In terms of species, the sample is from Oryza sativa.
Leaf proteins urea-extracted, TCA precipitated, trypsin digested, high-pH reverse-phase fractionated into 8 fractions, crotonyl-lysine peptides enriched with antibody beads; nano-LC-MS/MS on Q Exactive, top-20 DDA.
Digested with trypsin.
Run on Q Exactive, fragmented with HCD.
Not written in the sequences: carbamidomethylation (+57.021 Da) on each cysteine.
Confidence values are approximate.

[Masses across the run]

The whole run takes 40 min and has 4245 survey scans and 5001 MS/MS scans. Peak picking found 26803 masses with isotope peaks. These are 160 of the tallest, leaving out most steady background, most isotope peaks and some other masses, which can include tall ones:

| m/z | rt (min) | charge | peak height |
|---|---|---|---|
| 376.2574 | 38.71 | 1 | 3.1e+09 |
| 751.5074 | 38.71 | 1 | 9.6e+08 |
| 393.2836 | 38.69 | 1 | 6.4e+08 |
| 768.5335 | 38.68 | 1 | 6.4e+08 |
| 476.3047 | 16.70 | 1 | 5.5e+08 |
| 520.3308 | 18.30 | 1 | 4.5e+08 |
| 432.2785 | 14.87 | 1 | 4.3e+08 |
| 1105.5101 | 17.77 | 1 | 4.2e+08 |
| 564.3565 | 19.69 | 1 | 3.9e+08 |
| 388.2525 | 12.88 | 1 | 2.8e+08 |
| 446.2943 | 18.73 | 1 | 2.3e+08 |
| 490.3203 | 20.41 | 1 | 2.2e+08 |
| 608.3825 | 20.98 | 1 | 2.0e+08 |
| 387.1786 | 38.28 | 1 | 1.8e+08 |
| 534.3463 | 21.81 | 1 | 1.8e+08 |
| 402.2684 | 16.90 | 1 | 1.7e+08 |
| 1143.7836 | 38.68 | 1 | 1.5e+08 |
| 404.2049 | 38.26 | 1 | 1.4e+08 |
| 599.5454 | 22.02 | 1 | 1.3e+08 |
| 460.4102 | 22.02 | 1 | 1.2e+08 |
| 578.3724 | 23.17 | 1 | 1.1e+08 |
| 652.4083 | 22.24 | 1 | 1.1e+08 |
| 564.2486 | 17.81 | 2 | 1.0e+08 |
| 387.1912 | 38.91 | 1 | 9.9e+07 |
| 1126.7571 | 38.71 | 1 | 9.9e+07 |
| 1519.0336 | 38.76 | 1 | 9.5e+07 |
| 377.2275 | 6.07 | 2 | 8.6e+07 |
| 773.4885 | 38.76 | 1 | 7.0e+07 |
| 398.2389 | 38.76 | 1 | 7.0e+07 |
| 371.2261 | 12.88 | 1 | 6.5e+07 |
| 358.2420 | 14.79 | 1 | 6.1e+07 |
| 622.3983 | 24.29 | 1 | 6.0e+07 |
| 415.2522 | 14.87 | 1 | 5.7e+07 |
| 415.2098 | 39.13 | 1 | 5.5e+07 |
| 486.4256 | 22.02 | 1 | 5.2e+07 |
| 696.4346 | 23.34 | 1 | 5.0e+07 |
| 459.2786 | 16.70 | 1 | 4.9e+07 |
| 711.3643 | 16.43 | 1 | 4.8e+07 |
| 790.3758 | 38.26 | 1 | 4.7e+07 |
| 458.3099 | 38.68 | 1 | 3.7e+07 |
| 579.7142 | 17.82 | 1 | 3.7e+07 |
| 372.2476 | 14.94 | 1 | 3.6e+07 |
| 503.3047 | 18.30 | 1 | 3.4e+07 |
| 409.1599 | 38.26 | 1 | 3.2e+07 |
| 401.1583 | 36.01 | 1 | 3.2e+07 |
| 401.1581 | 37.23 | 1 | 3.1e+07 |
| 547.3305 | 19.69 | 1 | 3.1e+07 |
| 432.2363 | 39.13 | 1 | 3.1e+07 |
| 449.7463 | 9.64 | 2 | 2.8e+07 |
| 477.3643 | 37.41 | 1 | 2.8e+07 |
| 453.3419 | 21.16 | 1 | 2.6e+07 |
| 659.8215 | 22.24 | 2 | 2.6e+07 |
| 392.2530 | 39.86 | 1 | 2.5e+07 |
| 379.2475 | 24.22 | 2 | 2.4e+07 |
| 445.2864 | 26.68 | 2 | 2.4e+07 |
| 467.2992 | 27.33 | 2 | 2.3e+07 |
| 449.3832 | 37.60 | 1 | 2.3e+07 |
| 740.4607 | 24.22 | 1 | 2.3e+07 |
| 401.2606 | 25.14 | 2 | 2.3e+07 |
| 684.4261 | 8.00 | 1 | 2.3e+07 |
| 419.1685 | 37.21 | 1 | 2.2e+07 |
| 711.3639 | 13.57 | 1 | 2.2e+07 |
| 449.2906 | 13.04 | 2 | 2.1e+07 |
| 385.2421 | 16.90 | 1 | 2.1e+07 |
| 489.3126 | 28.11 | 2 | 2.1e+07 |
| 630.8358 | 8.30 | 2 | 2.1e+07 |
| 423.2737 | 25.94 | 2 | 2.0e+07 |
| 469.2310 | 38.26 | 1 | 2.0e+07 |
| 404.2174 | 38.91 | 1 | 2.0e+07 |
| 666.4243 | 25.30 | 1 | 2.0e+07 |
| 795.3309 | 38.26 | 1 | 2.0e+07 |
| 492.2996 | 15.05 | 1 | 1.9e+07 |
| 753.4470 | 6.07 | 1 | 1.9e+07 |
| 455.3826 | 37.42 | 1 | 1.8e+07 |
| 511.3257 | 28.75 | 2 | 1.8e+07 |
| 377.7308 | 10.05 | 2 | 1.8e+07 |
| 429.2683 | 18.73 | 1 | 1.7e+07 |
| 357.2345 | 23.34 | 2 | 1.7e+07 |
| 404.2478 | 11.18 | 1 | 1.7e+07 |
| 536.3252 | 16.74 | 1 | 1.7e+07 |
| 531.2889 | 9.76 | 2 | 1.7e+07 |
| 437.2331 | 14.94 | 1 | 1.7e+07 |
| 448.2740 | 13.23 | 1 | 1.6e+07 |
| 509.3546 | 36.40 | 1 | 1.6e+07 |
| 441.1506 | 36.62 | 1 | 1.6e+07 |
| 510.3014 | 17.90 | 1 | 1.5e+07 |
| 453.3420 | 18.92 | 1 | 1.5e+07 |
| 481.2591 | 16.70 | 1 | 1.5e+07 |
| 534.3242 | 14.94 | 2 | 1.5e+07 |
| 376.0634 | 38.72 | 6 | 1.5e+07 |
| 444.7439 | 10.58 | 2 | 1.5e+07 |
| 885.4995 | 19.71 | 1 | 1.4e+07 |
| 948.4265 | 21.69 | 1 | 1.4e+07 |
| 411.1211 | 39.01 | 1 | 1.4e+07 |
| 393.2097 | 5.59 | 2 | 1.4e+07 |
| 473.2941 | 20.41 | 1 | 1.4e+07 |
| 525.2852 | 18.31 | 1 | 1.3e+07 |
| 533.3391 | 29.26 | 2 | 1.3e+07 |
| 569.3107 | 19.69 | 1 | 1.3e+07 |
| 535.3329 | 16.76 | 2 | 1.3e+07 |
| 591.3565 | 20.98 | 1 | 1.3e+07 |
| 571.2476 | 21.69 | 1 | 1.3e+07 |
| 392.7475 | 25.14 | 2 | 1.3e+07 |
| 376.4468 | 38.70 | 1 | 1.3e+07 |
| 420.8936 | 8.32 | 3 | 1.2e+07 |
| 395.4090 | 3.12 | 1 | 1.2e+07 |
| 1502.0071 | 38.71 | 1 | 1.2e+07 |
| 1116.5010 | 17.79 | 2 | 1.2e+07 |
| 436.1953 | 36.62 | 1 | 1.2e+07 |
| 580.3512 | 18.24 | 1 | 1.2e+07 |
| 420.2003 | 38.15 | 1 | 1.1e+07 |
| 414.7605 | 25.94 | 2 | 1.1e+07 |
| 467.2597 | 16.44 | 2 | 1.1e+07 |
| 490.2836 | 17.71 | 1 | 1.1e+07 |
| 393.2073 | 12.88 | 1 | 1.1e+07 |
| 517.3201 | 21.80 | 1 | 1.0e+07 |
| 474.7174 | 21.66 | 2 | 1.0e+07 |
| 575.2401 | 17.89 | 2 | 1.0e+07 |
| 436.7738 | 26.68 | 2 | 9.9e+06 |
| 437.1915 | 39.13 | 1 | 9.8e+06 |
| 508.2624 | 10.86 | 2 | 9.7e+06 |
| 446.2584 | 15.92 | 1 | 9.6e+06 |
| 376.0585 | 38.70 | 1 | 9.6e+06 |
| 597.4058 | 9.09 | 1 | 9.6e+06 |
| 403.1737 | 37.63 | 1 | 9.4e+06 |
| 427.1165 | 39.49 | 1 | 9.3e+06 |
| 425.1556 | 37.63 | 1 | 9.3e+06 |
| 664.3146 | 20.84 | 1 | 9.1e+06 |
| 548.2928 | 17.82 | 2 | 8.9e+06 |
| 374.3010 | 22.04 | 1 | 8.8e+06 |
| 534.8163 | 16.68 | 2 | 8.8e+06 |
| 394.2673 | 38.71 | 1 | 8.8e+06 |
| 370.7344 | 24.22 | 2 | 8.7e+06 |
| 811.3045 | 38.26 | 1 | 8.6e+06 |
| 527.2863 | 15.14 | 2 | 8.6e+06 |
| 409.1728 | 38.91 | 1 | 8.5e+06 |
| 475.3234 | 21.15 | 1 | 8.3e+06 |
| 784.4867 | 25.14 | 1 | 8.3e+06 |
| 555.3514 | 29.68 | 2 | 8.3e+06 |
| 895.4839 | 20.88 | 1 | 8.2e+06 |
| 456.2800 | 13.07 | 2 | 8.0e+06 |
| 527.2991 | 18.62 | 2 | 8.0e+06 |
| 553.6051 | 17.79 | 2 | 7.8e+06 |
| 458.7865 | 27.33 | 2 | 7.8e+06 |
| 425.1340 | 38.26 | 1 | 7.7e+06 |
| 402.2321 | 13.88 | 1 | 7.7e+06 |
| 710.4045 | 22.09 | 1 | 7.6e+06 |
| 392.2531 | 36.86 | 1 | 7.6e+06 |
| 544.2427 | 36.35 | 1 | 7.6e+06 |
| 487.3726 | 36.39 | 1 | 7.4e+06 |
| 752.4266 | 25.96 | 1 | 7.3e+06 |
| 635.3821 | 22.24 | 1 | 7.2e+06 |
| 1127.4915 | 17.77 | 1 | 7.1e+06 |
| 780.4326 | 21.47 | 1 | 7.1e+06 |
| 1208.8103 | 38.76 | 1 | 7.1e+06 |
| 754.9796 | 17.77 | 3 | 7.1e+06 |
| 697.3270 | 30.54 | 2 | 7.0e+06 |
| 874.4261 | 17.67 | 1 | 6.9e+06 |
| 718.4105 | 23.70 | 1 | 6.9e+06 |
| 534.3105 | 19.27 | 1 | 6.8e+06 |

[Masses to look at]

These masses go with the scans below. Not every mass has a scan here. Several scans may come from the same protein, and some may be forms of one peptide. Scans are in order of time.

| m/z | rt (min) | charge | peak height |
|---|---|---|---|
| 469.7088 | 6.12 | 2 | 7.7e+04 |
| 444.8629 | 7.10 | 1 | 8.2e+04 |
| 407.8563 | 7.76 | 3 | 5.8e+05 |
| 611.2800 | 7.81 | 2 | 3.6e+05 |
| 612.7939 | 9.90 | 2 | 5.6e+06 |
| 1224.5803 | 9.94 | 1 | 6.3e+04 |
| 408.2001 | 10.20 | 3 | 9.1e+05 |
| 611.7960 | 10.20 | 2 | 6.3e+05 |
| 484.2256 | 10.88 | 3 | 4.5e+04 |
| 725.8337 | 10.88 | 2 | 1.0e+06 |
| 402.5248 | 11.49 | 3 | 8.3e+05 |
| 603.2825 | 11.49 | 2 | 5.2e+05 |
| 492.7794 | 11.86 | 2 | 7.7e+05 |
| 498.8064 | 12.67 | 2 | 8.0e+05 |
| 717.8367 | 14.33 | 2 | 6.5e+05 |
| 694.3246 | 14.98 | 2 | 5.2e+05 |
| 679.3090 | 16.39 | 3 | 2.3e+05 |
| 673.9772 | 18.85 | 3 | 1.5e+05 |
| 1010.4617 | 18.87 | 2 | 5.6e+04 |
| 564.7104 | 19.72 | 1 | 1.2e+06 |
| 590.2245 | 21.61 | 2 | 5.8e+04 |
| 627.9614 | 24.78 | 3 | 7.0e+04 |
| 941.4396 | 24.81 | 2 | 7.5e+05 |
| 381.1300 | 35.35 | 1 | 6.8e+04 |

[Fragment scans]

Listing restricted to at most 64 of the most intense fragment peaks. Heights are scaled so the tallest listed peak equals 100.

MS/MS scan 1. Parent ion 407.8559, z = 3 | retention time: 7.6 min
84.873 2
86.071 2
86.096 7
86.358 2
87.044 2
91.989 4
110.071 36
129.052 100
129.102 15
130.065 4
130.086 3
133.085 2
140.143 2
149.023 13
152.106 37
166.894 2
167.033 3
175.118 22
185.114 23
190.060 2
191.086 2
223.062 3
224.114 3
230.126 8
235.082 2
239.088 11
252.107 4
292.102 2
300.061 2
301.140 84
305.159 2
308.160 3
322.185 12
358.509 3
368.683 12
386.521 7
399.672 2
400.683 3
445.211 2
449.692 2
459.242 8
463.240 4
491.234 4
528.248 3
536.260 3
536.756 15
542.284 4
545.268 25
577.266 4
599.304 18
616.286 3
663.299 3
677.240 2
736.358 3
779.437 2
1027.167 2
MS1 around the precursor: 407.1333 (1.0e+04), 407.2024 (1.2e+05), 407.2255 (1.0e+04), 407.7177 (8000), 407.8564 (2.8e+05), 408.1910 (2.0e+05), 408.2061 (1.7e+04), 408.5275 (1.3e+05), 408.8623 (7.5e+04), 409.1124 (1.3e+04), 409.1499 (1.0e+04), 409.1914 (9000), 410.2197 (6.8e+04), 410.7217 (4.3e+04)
Peak assignments:
  175.12 y1 +R
  322.19 y2 +F
  459.24 y3 +H
  230.13 y3++
  663.30 y5 +GM[Oxidation]
  400.68 y6++ +H
  308.16 b2 +[Gln->pyro-Glu]-QK[Crotonyl]
  616.29 b5 +NHG
  305.16 y2-NH3
  542.28 y4-CH4SO
  599.30 y5-CH4SO
  736.36 y6-CH4SO
  368.68 y6-CH4SO++
  386.52 precursor-CH4SO+++
  110.07 imm(H)
Proposed peptide: [Gln->pyro-Glu]-QK[Crotonyl]NHGM[Oxidation]HFR (near certain)
From: Ribulose bisphosphate carboxylase large chain (rbcL, P0C512)

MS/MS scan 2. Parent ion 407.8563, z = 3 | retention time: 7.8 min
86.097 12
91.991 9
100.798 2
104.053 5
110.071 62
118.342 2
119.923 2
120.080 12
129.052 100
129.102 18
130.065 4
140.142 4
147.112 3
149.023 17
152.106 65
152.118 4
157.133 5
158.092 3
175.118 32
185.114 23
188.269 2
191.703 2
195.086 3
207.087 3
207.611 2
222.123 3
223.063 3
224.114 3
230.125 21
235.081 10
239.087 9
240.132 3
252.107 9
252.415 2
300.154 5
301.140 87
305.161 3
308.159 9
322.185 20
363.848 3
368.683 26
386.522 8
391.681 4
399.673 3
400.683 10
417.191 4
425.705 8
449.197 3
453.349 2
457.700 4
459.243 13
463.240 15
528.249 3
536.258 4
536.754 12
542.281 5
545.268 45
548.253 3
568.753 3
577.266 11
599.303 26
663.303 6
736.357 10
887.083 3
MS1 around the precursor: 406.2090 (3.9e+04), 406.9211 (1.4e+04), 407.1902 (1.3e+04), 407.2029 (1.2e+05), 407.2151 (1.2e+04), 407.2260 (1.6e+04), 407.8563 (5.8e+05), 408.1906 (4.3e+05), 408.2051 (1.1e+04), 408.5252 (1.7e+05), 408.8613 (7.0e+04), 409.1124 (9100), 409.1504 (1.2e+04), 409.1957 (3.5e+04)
The same precursor as scan 1 and at about the same time. Recurring here: that scan's b2, y1, y2, y3, y3++, y5 and y6++.
Peak assignments:
  175.12 y1 +R
  322.19 y2 +F
  459.24 y3 +H
  230.13 y3++
  663.30 y5 +GM[Oxidation]
  400.68 y6++ +H
  457.70 y7++ +N
  308.16 b2 +[Gln->pyro-Glu]-QK[Crotonyl]
  158.09 y1-NH3
  305.16 y2-NH3
  542.28 y4-CH4SO
  599.30 y5-CH4SO
  736.36 y6-CH4SO
  368.68 y6-CH4SO++
  425.71 y7-CH4SO++
  386.52 precursor-CH4SO+++
  104.05 imm(M)
  110.07 imm(H)
  120.08 imm(F)
Proposed peptide: [Gln->pyro-Glu]-QK[Crotonyl]NHGM[Oxidation]HFR (near certain)
From: Ribulose bisphosphate carboxylase large chain (rbcL, P0C512)

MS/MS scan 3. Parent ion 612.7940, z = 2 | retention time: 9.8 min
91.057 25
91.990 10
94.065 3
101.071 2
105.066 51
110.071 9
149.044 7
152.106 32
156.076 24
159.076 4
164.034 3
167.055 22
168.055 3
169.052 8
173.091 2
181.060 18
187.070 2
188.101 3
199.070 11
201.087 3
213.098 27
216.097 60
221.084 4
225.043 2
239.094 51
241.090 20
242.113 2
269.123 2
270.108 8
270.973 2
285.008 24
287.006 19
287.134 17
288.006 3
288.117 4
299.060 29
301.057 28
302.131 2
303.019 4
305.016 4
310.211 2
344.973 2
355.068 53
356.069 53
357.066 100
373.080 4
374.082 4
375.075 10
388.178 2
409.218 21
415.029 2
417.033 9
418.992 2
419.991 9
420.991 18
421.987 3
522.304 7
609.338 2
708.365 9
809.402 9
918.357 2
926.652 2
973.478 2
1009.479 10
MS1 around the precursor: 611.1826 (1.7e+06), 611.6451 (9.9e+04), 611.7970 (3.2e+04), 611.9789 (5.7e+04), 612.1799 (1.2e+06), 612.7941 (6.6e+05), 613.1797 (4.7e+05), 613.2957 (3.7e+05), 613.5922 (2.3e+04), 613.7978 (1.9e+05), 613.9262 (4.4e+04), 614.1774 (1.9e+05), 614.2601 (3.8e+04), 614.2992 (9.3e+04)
Peak assignments:
  156.08 y1 +H
  213.10 y2 +G
  409.22 y3 +K[Crotonyl]
  522.30 y4 +I
  708.37 y6 +GE
  216.10 b2 +SQ
  287.13 b3 +A
  199.07 b2-NH3
  269.12 b3-H2O
  270.11 b3-NH3
  188.10 a2
  288.12 int. ETG
  302.13 int. AET
  101.07 imm(Q)
  110.07 imm(H)
Proposed peptide: SQAETGEIK[Crotonyl]GH (very likely)
From: Ribulose bisphosphate carboxylase large chain (rbcL, P0C512)

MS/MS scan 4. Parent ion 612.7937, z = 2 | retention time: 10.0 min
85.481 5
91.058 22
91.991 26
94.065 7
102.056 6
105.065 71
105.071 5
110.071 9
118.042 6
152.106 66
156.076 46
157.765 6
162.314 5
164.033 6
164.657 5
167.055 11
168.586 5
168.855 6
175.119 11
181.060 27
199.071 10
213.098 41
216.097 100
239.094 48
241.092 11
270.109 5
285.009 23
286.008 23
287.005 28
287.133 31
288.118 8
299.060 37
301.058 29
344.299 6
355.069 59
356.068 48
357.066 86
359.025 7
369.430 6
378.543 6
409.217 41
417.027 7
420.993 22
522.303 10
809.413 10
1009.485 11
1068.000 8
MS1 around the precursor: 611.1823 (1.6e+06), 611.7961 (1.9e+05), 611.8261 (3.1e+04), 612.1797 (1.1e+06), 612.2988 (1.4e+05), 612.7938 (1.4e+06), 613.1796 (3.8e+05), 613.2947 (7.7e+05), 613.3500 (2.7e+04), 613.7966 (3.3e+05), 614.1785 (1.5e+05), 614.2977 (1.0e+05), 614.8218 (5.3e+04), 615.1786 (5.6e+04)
The same precursor as scan 3 and at about the same time. Recurring here: scan 3's b2, b3, y1, y2, y3 and y4.
Peak assignments:
  156.08 y1 +H
  213.10 y2 +G
  409.22 y3 +K[Crotonyl]
  522.30 y4 +I
  809.41 y7 +TGE
  1009.49 y9 +AE
  216.10 b2 +SQ
  287.13 b3 +A
  199.07 b2-NH3
  270.11 b3-NH3
  288.12 int. ETG
  102.06 imm(E)
  110.07 imm(H)
Proposed peptide: SQAETGEIK[Crotonyl]GH (very likely)
From: Ribulose bisphosphate carboxylase large chain (rbcL, P0C512)

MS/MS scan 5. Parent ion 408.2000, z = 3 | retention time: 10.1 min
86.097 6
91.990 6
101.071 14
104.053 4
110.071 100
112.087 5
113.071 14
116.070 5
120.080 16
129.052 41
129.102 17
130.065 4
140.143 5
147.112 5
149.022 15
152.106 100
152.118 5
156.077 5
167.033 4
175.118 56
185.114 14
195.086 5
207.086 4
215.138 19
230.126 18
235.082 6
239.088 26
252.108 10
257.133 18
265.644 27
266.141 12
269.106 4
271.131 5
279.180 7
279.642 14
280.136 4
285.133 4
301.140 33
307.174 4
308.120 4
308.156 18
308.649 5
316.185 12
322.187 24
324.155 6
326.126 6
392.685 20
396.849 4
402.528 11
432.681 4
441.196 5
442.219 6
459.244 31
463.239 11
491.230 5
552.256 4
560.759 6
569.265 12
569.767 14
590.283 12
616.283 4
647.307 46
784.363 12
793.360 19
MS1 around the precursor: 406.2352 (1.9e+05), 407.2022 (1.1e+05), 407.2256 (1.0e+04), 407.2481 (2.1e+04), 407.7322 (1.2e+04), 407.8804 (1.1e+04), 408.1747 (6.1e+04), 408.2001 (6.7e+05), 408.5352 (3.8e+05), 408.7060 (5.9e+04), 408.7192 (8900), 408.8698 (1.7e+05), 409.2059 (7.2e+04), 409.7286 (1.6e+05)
Relative to scan 2, the neutral mass is about 1.03 Da heavier. The peaks in common include that scan's y1, y2, y3 and y3++.
Peak assignments:
  175.12 y1 +R
  322.19 y2 +F
  459.24 y3 +H
  230.13 y3++
  590.28 y4 +M
  647.31 y5 +G
  324.16 y5++
  784.36 y6 +H
  392.69 y6++
  442.22 y3-NH3
  441.20 y7-NH3++
  307.17 b2-H2O
  308.16 b2-NH3
  279.64 b4-H2O++
  280.14 b4-NH3++
  616.28 b5-NH3
  101.07 a1
  402.53 precursor-NH3+++
  195.09 int. HG
  252.11 int. NH
  269.11 int. MH
  285.13 int. HF
  326.13 int. HGM
  104.05 imm(M)
  110.07 imm(H)
  112.09 imm(R-NH3)
  120.08 imm(F)
Proposed peptide: QK[Crotonyl]NHGMHFR (near certain)
From: Ribulose bisphosphate carboxylase large chain (rbcL, P0C512)

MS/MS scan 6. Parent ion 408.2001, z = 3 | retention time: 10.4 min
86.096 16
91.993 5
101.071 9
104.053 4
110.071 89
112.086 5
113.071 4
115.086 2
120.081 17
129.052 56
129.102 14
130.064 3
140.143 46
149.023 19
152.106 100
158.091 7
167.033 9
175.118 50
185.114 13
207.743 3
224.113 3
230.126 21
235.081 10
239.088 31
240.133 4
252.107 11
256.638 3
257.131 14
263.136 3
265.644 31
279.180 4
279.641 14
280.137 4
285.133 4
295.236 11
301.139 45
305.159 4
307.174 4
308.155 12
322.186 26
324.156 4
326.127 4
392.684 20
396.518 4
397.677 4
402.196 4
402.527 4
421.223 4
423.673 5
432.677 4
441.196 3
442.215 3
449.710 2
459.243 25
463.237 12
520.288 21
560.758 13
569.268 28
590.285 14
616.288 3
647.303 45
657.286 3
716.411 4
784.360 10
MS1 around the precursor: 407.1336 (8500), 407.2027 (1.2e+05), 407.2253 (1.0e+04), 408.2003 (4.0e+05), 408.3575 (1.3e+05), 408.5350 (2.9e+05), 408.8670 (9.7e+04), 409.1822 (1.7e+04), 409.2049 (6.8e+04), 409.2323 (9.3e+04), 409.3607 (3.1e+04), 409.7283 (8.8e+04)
The same precursor as scan 5 and at about the same time. Shared peaks include scan 5's y2, y3, y3++, y4, y5, y5++, y6 and y6++.
Peak assignments:
  175.12 y1 +R
  322.19 y2 +F
  459.24 y3 +H
  230.13 y3++
  590.29 y4 +M
  647.30 y5 +G
  324.16 y5++
  784.36 y6 +H
  392.68 y6++
  449.71 y7++ +N
  158.09 y1-NH3
  305.16 y2-NH3
  442.22 y3-NH3
  441.20 y7-NH3++
  307.17 b2-H2O
  308.16 b2-NH3
  279.64 b4-H2O++
  280.14 b4-NH3++
  101.07 a1
  402.20 precursor-H2O+++
  402.53 precursor-NH3+++
  224.11 int. NH-CO
  252.11 int. NH
  285.13 int. HF
  326.13 int. HGM
  104.05 imm(M)
  110.07 imm(H)
  112.09 imm(R-NH3)
  120.08 imm(F)
Proposed peptide: QK[Crotonyl]NHGMHFR (near certain)
From: Ribulose bisphosphate carboxylase large chain (rbcL, P0C512)

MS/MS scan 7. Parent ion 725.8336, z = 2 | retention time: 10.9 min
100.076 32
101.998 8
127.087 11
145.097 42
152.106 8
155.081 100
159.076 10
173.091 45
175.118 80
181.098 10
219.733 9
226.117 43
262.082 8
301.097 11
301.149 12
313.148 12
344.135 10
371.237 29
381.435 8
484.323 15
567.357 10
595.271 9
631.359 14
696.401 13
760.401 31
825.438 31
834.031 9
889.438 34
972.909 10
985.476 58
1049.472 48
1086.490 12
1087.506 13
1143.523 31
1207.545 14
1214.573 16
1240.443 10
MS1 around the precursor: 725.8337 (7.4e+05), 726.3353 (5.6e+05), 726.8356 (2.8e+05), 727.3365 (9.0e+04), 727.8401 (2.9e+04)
Peak assignments:
  175.12 y1 +R
  371.24 y2 +K[Crotonyl]
  484.32 y3 +I
  631.36 y4 +M[Oxidation]
  760.40 y5 +E
  889.44 y6 +E
  1049.47 y7 +C
  1207.55 y9 +GT
  173.09 b2 +AT
  301.15 b4 +AG
  567.36 y4-CH4SO
  696.40 y5-CH4SO
  825.44 y6-CH4SO
  985.48 y7-CH4SO
  595.27 y9-H2O++
  1214.57 y10-CH4SO
  155.08 b2-H2O
  226.12 b3-H2O
  145.10 a2
  159.08 int. GT
  262.08 int. TC
Proposed peptide: ATAGTCEEM[Oxidation]IK[Crotonyl]R (very likely)
From: Ribulose bisphosphate carboxylase large chain (rbcL, P0C512)

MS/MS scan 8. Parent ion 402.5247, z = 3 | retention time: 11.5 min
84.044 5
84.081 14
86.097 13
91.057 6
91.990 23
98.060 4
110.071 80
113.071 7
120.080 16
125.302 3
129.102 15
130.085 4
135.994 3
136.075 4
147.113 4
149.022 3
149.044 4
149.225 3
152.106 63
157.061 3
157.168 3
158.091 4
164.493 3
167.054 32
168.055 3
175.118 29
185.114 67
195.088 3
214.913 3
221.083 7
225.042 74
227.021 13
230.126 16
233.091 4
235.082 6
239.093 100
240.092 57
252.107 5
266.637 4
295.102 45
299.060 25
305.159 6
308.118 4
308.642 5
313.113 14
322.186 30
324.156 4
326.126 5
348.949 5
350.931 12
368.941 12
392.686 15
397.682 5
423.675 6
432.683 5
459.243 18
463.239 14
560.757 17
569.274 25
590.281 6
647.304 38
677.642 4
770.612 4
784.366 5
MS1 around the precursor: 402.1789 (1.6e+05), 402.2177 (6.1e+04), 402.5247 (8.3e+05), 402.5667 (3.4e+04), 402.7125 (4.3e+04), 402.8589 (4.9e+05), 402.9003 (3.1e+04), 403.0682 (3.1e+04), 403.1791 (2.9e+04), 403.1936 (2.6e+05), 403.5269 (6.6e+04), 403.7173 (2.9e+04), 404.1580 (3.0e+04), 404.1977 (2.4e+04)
Against scan 1, this peptide measures about 15.99 Da lighter. Recurring here: scan 1's y1, y2, y3 and y3++. Shifted by that mass, divided by the ion's charge: scan 1's y5 to 647.30, y6++ to 392.69.
Peak assignments:
  175.12 y1 +R
  322.19 y2 +F
  459.24 y3 +H
  230.13 y3++
  590.28 y4 +M
  647.30 y5 +G
  324.16 y5++
  784.37 y6 +H
  392.69 y6++
  308.64 b5++
  158.09 y1-NH3
  305.16 y2-NH3
  84.04 a1
  326.13 int. HGM
  110.07 imm(H)
  120.08 imm(F)
Proposed peptide: [Gln->pyro-Glu]-QK[Crotonyl]NHGMHFR (near certain)
From: Ribulose bisphosphate carboxylase large chain (rbcL, P0C512)

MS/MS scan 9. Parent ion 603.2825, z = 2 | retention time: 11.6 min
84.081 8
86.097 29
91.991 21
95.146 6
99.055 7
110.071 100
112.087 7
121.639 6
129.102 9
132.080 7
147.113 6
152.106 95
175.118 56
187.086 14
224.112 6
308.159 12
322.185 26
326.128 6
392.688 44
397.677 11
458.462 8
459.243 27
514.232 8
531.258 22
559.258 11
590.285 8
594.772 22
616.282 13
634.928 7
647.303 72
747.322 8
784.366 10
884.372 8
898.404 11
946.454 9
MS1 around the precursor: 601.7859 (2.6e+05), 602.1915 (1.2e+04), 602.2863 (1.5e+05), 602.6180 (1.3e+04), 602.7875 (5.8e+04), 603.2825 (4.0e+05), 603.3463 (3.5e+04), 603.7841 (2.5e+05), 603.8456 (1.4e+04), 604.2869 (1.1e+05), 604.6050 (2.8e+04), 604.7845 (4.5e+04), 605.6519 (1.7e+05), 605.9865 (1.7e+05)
Same neutral mass as scan 8, at another charge and at about the same time. Shared peaks include scan 8's y1, y2, y3, y4, y5, y6 and y6++.
Peak assignments:
  175.12 y1 +R
  322.19 y2 +F
  459.24 y3 +H
  590.29 y4 +M
  647.30 y5 +G
  784.37 y6 +H
  392.69 y6++
  898.40 y7 +N
  308.16 b2 +[Gln->pyro-Glu]-QK[Crotonyl]
  559.26 b4 +NH
  616.28 b5 +G
  747.32 b6 +M
  884.37 b7 +H
  594.77 precursor-NH3++
  326.13 int. HGM
  110.07 imm(H)
  112.09 imm(R-NH3)
Proposed peptide: [Gln->pyro-Glu]-QK[Crotonyl]NHGMHFR (near certain)
From: Ribulose bisphosphate carboxylase large chain (rbcL, P0C512)

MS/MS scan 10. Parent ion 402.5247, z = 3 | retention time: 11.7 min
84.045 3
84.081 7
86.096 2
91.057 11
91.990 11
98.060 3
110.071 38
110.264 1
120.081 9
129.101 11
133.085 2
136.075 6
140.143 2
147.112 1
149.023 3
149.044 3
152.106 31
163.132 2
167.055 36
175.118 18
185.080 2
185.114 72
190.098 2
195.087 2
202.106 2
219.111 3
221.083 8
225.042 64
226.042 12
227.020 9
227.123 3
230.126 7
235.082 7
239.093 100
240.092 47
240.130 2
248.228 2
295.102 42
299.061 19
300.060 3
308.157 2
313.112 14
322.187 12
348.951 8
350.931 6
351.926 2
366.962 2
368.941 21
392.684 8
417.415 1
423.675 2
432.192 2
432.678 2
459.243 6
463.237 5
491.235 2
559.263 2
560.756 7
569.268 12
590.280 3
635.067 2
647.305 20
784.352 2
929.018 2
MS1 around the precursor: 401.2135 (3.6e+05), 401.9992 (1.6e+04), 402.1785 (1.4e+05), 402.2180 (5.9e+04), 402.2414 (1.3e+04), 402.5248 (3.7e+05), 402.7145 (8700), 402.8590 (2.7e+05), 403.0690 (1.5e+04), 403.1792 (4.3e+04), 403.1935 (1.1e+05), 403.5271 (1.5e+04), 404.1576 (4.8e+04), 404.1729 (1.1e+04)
The same precursor as scan 8 and at about the same time. Shared peaks include that scan's y1, y2, y3, y3++, y4, y5, y6 and y6++.
Peak assignments:
  175.12 y1 +R
  322.19 y2 +F
  459.24 y3 +H
  230.13 y3++
  590.28 y4 +M
  647.31 y5 +G
  784.35 y6 +H
  392.68 y6++
  308.16 b2 +[Gln->pyro-Glu]-QK[Crotonyl]
  559.26 b4 +NH
  84.05 a1
  110.07 imm(H)
  120.08 imm(F)
Proposed peptide: [Gln->pyro-Glu]-QK[Crotonyl]NHGMHFR (near certain)
From: Ribulose bisphosphate carboxylase large chain (rbcL, P0C512)

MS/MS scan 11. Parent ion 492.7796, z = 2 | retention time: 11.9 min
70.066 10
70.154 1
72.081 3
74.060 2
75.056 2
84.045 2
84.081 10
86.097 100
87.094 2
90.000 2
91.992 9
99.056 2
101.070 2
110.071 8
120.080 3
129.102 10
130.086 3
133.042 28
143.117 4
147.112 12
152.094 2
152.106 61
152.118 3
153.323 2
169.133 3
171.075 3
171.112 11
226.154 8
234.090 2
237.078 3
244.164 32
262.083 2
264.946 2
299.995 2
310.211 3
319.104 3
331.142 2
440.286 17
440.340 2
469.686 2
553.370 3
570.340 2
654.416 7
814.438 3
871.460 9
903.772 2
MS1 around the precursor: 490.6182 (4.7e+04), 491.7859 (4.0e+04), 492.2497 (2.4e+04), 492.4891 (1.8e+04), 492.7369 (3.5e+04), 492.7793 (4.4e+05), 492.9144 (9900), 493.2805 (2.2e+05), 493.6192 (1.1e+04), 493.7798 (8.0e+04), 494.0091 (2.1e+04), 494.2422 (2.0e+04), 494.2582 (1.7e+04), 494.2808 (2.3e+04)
Peak assignments:
  147.11 y1 +K
  244.16 y2 +P
  440.29 y3 +K[Crotonyl]
  553.37 y4 +I
  654.42 y5 +T
  814.44 y6 +C
  871.46 y7 +G
  171.11 b2 +LG
  331.14 b3 +C
  129.10 y1-H2O
  130.09 y1-NH3
  226.15 y2-H2O
  143.12 a2
  234.09 int. CT-CO
  262.08 int. CT
  310.21 int. IK[Crotonyl]
  319.10 int. GCT
  70.07 imm(P)
  74.06 imm(T)
  84.08 imm(K-NH3)
  86.10 imm(L/I)
  133.04 imm(C(cam))
Proposed peptide: LGCTIK[Crotonyl]PK (very likely)
From: Ribulose bisphosphate carboxylase large chain (rbcL, P0C512)

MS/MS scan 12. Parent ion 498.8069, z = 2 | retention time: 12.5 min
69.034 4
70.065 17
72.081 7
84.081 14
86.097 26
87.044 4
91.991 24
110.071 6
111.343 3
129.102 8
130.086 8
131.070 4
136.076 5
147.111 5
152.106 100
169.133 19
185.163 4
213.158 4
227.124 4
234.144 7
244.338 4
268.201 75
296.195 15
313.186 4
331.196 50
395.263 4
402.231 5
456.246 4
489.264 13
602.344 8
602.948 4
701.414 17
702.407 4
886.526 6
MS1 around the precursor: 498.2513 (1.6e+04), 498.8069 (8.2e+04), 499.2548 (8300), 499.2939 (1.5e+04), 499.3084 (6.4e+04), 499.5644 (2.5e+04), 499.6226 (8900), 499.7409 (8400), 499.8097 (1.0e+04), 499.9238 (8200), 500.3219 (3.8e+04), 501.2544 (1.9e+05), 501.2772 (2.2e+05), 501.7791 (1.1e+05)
Peak assignments:
  147.11 y1 +K
  234.14 y2 +S
  331.20 y3 +P
  402.23 y4 +A
  489.26 y5 +S
  602.34 y6 +I
  701.41 y7 +V
  296.20 b2 +K[Crotonyl]V
  395.26 b3 +V
  129.10 y1-H2O
  130.09 y1-NH3
  313.19 y3-H2O
  169.13 a1
  268.20 a2
  185.16 int. VI-CO
  213.16 int. VI
  70.07 imm(P)
  72.08 imm(V)
  84.08 imm(K-NH3)
  86.10 imm(L/I)
Proposed peptide: K[Crotonyl]VVISAPSK (near certain)
From: Glyceraldehyde-3-phosphate dehydrogenase 2, cytosolic (GAPC2, Q7FAH2) (or a close relative)

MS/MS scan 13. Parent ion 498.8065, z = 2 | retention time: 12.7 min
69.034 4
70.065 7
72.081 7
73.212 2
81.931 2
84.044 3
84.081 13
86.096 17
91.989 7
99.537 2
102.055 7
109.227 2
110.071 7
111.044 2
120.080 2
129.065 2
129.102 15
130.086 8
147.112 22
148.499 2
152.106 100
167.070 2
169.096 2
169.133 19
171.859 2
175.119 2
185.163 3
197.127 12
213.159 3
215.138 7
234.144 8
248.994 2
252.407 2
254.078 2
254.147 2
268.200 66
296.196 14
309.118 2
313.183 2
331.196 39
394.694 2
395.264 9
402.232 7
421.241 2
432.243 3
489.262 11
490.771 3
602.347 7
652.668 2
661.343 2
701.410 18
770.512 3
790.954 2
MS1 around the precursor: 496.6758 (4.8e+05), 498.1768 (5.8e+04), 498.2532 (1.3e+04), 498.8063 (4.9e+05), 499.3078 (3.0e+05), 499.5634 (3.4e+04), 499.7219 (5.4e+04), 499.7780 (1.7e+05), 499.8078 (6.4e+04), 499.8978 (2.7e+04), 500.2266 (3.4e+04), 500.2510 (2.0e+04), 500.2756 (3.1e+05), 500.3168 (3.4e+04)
The same precursor as scan 12 and at about the same time. Shared peaks include that scan's b3, y1, y2, y3, y4, y5, y6 and y7.
Peak assignments:
  147.11 y1 +K
  234.14 y2 +S
  331.20 y3 +P
  402.23 y4 +A
  489.26 y5 +S
  602.35 y6 +I
  701.41 y7 +V
  296.20 b2 +K[Crotonyl]V
  395.26 b3 +V
  129.10 y1-H2O
  130.09 y1-NH3
  313.18 y3-H2O
  169.13 a1
  268.20 a2
  169.10 int. AP
  185.16 int. VI-CO
  213.16 int. VI
  70.07 imm(P)
  72.08 imm(V)
  84.08 imm(K-NH3)
  86.10 imm(L/I)
Proposed peptide: K[Crotonyl]VVISAPSK (near certain)
From: Glyceraldehyde-3-phosphate dehydrogenase 2, cytosolic (GAPC2, Q7FAH2) (or a close relative)

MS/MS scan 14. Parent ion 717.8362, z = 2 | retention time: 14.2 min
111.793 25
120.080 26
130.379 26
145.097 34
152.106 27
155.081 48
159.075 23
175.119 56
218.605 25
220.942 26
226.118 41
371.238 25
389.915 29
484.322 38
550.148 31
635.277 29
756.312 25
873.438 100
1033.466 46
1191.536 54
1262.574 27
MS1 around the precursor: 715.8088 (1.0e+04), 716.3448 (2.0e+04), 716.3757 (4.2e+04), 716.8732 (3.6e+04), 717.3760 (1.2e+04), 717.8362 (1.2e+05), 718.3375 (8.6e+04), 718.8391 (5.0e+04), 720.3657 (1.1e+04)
Relative to scan 7, the neutral mass is about 15.99 Da lighter. Shared peaks include scan 7's y1, y2 and y3. Shifted by that mass: that scan's y6 to 873.44, y7 to 1033.47, y9 to 1191.54.
Peak assignments:
  175.12 y1 +R
  371.24 y2 +K[Crotonyl]
  484.32 y3 +I
  873.44 y6 +EEM
  1033.47 y7 +C
  1191.54 y9 +GT
  1262.57 y10 +A
  155.08 b2-H2O
  226.12 b3-H2O
  145.10 a2
  159.08 int. GT
Proposed peptide: ATAGTCEEMIK[Crotonyl]R (very likely)
From: Ribulose bisphosphate carboxylase large chain (rbcL, P0C512)

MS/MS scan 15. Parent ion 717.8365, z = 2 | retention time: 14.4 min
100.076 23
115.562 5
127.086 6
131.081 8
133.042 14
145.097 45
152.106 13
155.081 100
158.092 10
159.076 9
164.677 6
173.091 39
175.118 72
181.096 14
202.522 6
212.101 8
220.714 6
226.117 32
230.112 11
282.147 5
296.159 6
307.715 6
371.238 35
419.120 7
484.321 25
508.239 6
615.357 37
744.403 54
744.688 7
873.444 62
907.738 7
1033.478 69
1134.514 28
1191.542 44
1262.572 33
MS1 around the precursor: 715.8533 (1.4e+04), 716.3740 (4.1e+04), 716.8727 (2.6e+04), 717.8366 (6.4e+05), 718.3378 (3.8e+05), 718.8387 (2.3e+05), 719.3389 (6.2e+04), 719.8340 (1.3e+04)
Same precursor as scan 14 and at about the same time. The peaks in common include that scan's y1, y2, y3, y6, y7, y9 and y10.
Peak assignments:
  175.12 y1 +R
  371.24 y2 +K[Crotonyl]
  484.32 y3 +I
  615.36 y4 +M
  744.40 y5 +E
  873.44 y6 +E
  1033.48 y7 +C
  1134.51 y8 +T
  1191.54 y9 +G
  1262.57 y10 +A
  173.09 b2 +AT
  158.09 y1-NH3
  508.24 y7-H2O++
  155.08 b2-H2O
  226.12 b3-H2O
  145.10 a2
  131.08 int. GT-CO
  159.08 int. GT
  212.10 int. TAG-H2O
  230.11 int. TAG
  419.12 int. CEE
  133.04 imm(C(cam))
Proposed peptide: ATAGTCEEMIK[Crotonyl]R (very likely)
From: Ribulose bisphosphate carboxylase large chain (rbcL, P0C512)

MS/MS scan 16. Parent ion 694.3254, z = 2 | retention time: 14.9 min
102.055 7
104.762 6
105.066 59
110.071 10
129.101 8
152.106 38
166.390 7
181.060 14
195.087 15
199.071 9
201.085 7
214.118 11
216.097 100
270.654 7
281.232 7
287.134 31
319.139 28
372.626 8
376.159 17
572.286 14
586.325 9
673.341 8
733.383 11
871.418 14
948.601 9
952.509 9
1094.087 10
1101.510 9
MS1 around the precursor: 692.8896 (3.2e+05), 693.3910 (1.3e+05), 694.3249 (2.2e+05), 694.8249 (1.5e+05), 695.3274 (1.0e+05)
Against scan 3, the neutral mass is about 163.06 Da heavier. Recurring here: that scan's b2 and b3. Moved by the same mass: that scan's y1 to 319.14 (y2 here), y2 to 376.16 (y3 here), y3 to 572.29 (y4 here), y6 to 871.42 (y7 here).
Peak assignments:
  319.14 y2 +HY
  376.16 y3 +G
  572.29 y4 +K[Crotonyl]
  871.42 y7 +GEI
  1101.51 y9 +ET
  216.10 b2 +SQ
  287.13 b3 +A
  199.07 b2-NH3
  195.09 int. GH
  201.09 int. AE
  102.06 imm(E)
  110.07 imm(H)
Proposed peptide: SQAETGEIK[Crotonyl]GHY (very likely)
From: Ribulose bisphosphate carboxylase large chain (rbcL, P0C512)

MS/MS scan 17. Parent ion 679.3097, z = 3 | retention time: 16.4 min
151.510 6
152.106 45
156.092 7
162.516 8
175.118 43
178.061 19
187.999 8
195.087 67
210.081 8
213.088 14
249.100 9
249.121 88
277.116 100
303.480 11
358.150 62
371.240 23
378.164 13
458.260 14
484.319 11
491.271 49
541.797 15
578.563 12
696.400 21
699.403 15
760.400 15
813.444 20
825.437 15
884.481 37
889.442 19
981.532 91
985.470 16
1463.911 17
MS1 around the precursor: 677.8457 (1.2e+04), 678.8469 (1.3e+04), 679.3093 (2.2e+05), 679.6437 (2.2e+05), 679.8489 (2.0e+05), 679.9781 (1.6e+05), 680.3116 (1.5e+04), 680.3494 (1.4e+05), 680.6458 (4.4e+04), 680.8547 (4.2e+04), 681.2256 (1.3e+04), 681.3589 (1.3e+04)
Peak assignments:
  175.12 y1 +R
  371.24 y2 +K[Crotonyl]
  484.32 y3 +I
  760.40 y5 +EM[Oxidation]
  889.44 y6 +E
  195.09 b2 +GH
  358.15 b3 +Y
  696.40 y5-CH4SO
  985.47 y7-CH4SO
Proposed peptide: GHYLN[Deamidated]ATAGTCEEM[Oxidation]IK[Crotonyl]R (toss-up)
From: Ribulose bisphosphate carboxylase large chain (rbcL, P0C512), if the peptide is right

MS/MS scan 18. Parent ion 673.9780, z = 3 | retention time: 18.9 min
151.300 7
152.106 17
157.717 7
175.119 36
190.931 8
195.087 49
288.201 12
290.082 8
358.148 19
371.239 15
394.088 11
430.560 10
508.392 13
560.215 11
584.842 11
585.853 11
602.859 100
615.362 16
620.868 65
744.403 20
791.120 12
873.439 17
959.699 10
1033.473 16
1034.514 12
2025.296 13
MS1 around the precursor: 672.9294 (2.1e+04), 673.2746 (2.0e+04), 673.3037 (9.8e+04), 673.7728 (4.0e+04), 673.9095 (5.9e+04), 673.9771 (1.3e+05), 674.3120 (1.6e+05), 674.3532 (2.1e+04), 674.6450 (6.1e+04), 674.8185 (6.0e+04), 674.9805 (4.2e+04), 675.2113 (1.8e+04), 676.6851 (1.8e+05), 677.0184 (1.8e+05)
Relative to scan 15, this peptide measures about 585.25 Da heavier. The peaks in common include scan 15's y1, y2, y4, y5, y6 and y7.
Peak assignments:
  175.12 y1 +R
  371.24 y2 +K[Crotonyl]
  615.36 y4 +MI
  744.40 y5 +E
  873.44 y6 +E
  1033.47 y7 +C
  195.09 b2 +GH
  358.15 b3 +Y
Proposed peptide: GHYLN[Deamidated]ATAGTCEEMIK[Crotonyl]R (very likely)
From: Ribulose bisphosphate carboxylase large chain (rbcL, P0C512)

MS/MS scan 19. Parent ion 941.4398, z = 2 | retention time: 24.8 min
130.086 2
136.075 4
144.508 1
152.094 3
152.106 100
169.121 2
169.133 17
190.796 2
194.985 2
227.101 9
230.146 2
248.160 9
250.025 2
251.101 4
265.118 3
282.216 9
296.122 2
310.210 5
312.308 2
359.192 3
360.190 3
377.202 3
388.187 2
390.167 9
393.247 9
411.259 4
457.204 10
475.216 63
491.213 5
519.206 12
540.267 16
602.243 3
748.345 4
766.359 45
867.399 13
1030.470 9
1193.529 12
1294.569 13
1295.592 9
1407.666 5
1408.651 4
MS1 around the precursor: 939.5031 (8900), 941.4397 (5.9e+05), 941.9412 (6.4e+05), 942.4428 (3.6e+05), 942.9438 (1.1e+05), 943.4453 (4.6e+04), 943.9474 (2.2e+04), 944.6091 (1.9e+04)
Peak assignments:
  248.16 y2 +TK
  377.20 y3 +E
  540.27 y4 +Y
  766.36 y6 +PE
  867.40 y7 +T
  1030.47 y8 +Y
  1193.53 y9 +Y
  1294.57 y10 +T
  1407.67 y11 +L
  475.22 b3 +DYK[Crotonyl]
  130.09 y1-NH3
  230.15 y2-H2O
  359.19 y3-H2O
  748.35 y6-H2O
  457.20 b3-H2O
  251.10 a2
  227.10 int. PE
  265.12 int. TY
  282.22 int. K[Crotonyl]L-CO
  310.21 int. K[Crotonyl]L
  360.19 int. YK[Crotonyl]
  390.17 int. PEY
  393.25 int. K[Crotonyl]LT-H2O
  411.26 int. K[Crotonyl]LT
  491.21 int. YTPE
  519.21 int. PEYE
  136.08 imm(Y)
Proposed peptide: DYK[Crotonyl]LTYYTPEYETK (near certain)
From: Ribulose bisphosphate carboxylase large chain (rbcL, P0C512)

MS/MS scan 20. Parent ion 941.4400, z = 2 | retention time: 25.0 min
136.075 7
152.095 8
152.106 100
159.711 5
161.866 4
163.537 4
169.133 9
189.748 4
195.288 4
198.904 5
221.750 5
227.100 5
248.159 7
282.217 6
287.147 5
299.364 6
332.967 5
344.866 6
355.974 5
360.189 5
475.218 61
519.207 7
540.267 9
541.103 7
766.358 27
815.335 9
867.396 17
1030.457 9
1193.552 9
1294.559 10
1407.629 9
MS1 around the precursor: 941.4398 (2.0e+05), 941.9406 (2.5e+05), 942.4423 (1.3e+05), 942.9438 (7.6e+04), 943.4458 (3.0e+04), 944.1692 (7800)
The same precursor as scan 19 and at about the same time. Recurring here: scan 19's b3, y2, y4, y6, y7, y8, y9 and y10.
Peak assignments:
  248.16 y2 +TK
  540.27 y4 +YE
  766.36 y6 +PE
  867.40 y7 +T
  1030.46 y8 +Y
  1193.55 y9 +Y
  1294.56 y10 +T
  475.22 b3 +DYK[Crotonyl]
  227.10 int. PE
  360.19 int. YK[Crotonyl]
  519.21 int. PEYE
  136.08 imm(Y)
Proposed peptide: DYK[Crotonyl]LTYYTPEYETK (near certain)
From: Ribulose bisphosphate carboxylase large chain (rbcL, P0C512)

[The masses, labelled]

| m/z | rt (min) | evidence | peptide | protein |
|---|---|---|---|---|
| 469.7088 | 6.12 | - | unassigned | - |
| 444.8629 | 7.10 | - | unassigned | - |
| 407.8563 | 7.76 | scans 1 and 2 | [Gln->pyro-Glu]-QK[Crotonyl]NHGM[Oxidation]HFR | rbcL |
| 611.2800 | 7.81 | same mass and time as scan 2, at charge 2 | [Gln->pyro-Glu]-QK[Crotonyl]NHGM[Oxidation]HFR | rbcL |
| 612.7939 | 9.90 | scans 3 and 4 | SQAETGEIK[Crotonyl]GH | rbcL |
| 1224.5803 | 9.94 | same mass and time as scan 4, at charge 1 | SQAETGEIK[Crotonyl]GH | rbcL |
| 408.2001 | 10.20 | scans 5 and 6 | QK[Crotonyl]NHGMHFR | rbcL |
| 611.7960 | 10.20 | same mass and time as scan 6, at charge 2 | QK[Crotonyl]NHGMHFR | rbcL |
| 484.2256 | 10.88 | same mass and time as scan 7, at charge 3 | ATAGTCEEM[Oxidation]IK[Crotonyl]R | rbcL |
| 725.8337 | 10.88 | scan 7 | ATAGTCEEM[Oxidation]IK[Crotonyl]R | rbcL |
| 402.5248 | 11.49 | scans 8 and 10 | [Gln->pyro-Glu]-QK[Crotonyl]NHGMHFR | rbcL |
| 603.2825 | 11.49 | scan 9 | [Gln->pyro-Glu]-QK[Crotonyl]NHGMHFR | rbcL |
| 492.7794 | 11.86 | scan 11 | LGCTIK[Crotonyl]PK | rbcL |
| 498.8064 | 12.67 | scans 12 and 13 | K[Crotonyl]VVISAPSK | GAPC2 (or a close relative) |
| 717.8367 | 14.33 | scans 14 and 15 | ATAGTCEEMIK[Crotonyl]R | rbcL |
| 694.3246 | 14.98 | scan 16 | SQAETGEIK[Crotonyl]GHY | rbcL |
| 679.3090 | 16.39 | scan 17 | GHYLN[Deamidated]ATAGTCEEM[Oxidation]IK[Crotonyl]R (only a guess) | rbcL, if the peptide is right |
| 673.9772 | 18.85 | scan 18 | GHYLN[Deamidated]ATAGTCEEMIK[Crotonyl]R | rbcL |
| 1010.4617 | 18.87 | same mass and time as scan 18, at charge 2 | GHYLN[Deamidated]ATAGTCEEMIK[Crotonyl]R | rbcL |
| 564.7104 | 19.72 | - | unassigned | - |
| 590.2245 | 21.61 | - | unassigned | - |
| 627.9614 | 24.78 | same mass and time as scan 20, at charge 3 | DYK[Crotonyl]LTYYTPEYETK | rbcL |
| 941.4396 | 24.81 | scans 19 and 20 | DYK[Crotonyl]LTYYTPEYETK | rbcL |
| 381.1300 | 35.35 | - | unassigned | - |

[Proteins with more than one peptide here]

- Scans 1, 2, 3, 4, 5, 6, 7, 8, 9, 10, 11, 14, 15, 16, 18, 19 and 20: 7 peptides of Ribulose bisphosphate carboxylase large chain (rbcL, P0C512). These scans cover residues 19-32, 170-177, 228-253 and 304-312 of its 477 residues. Scan 17 may belong here too.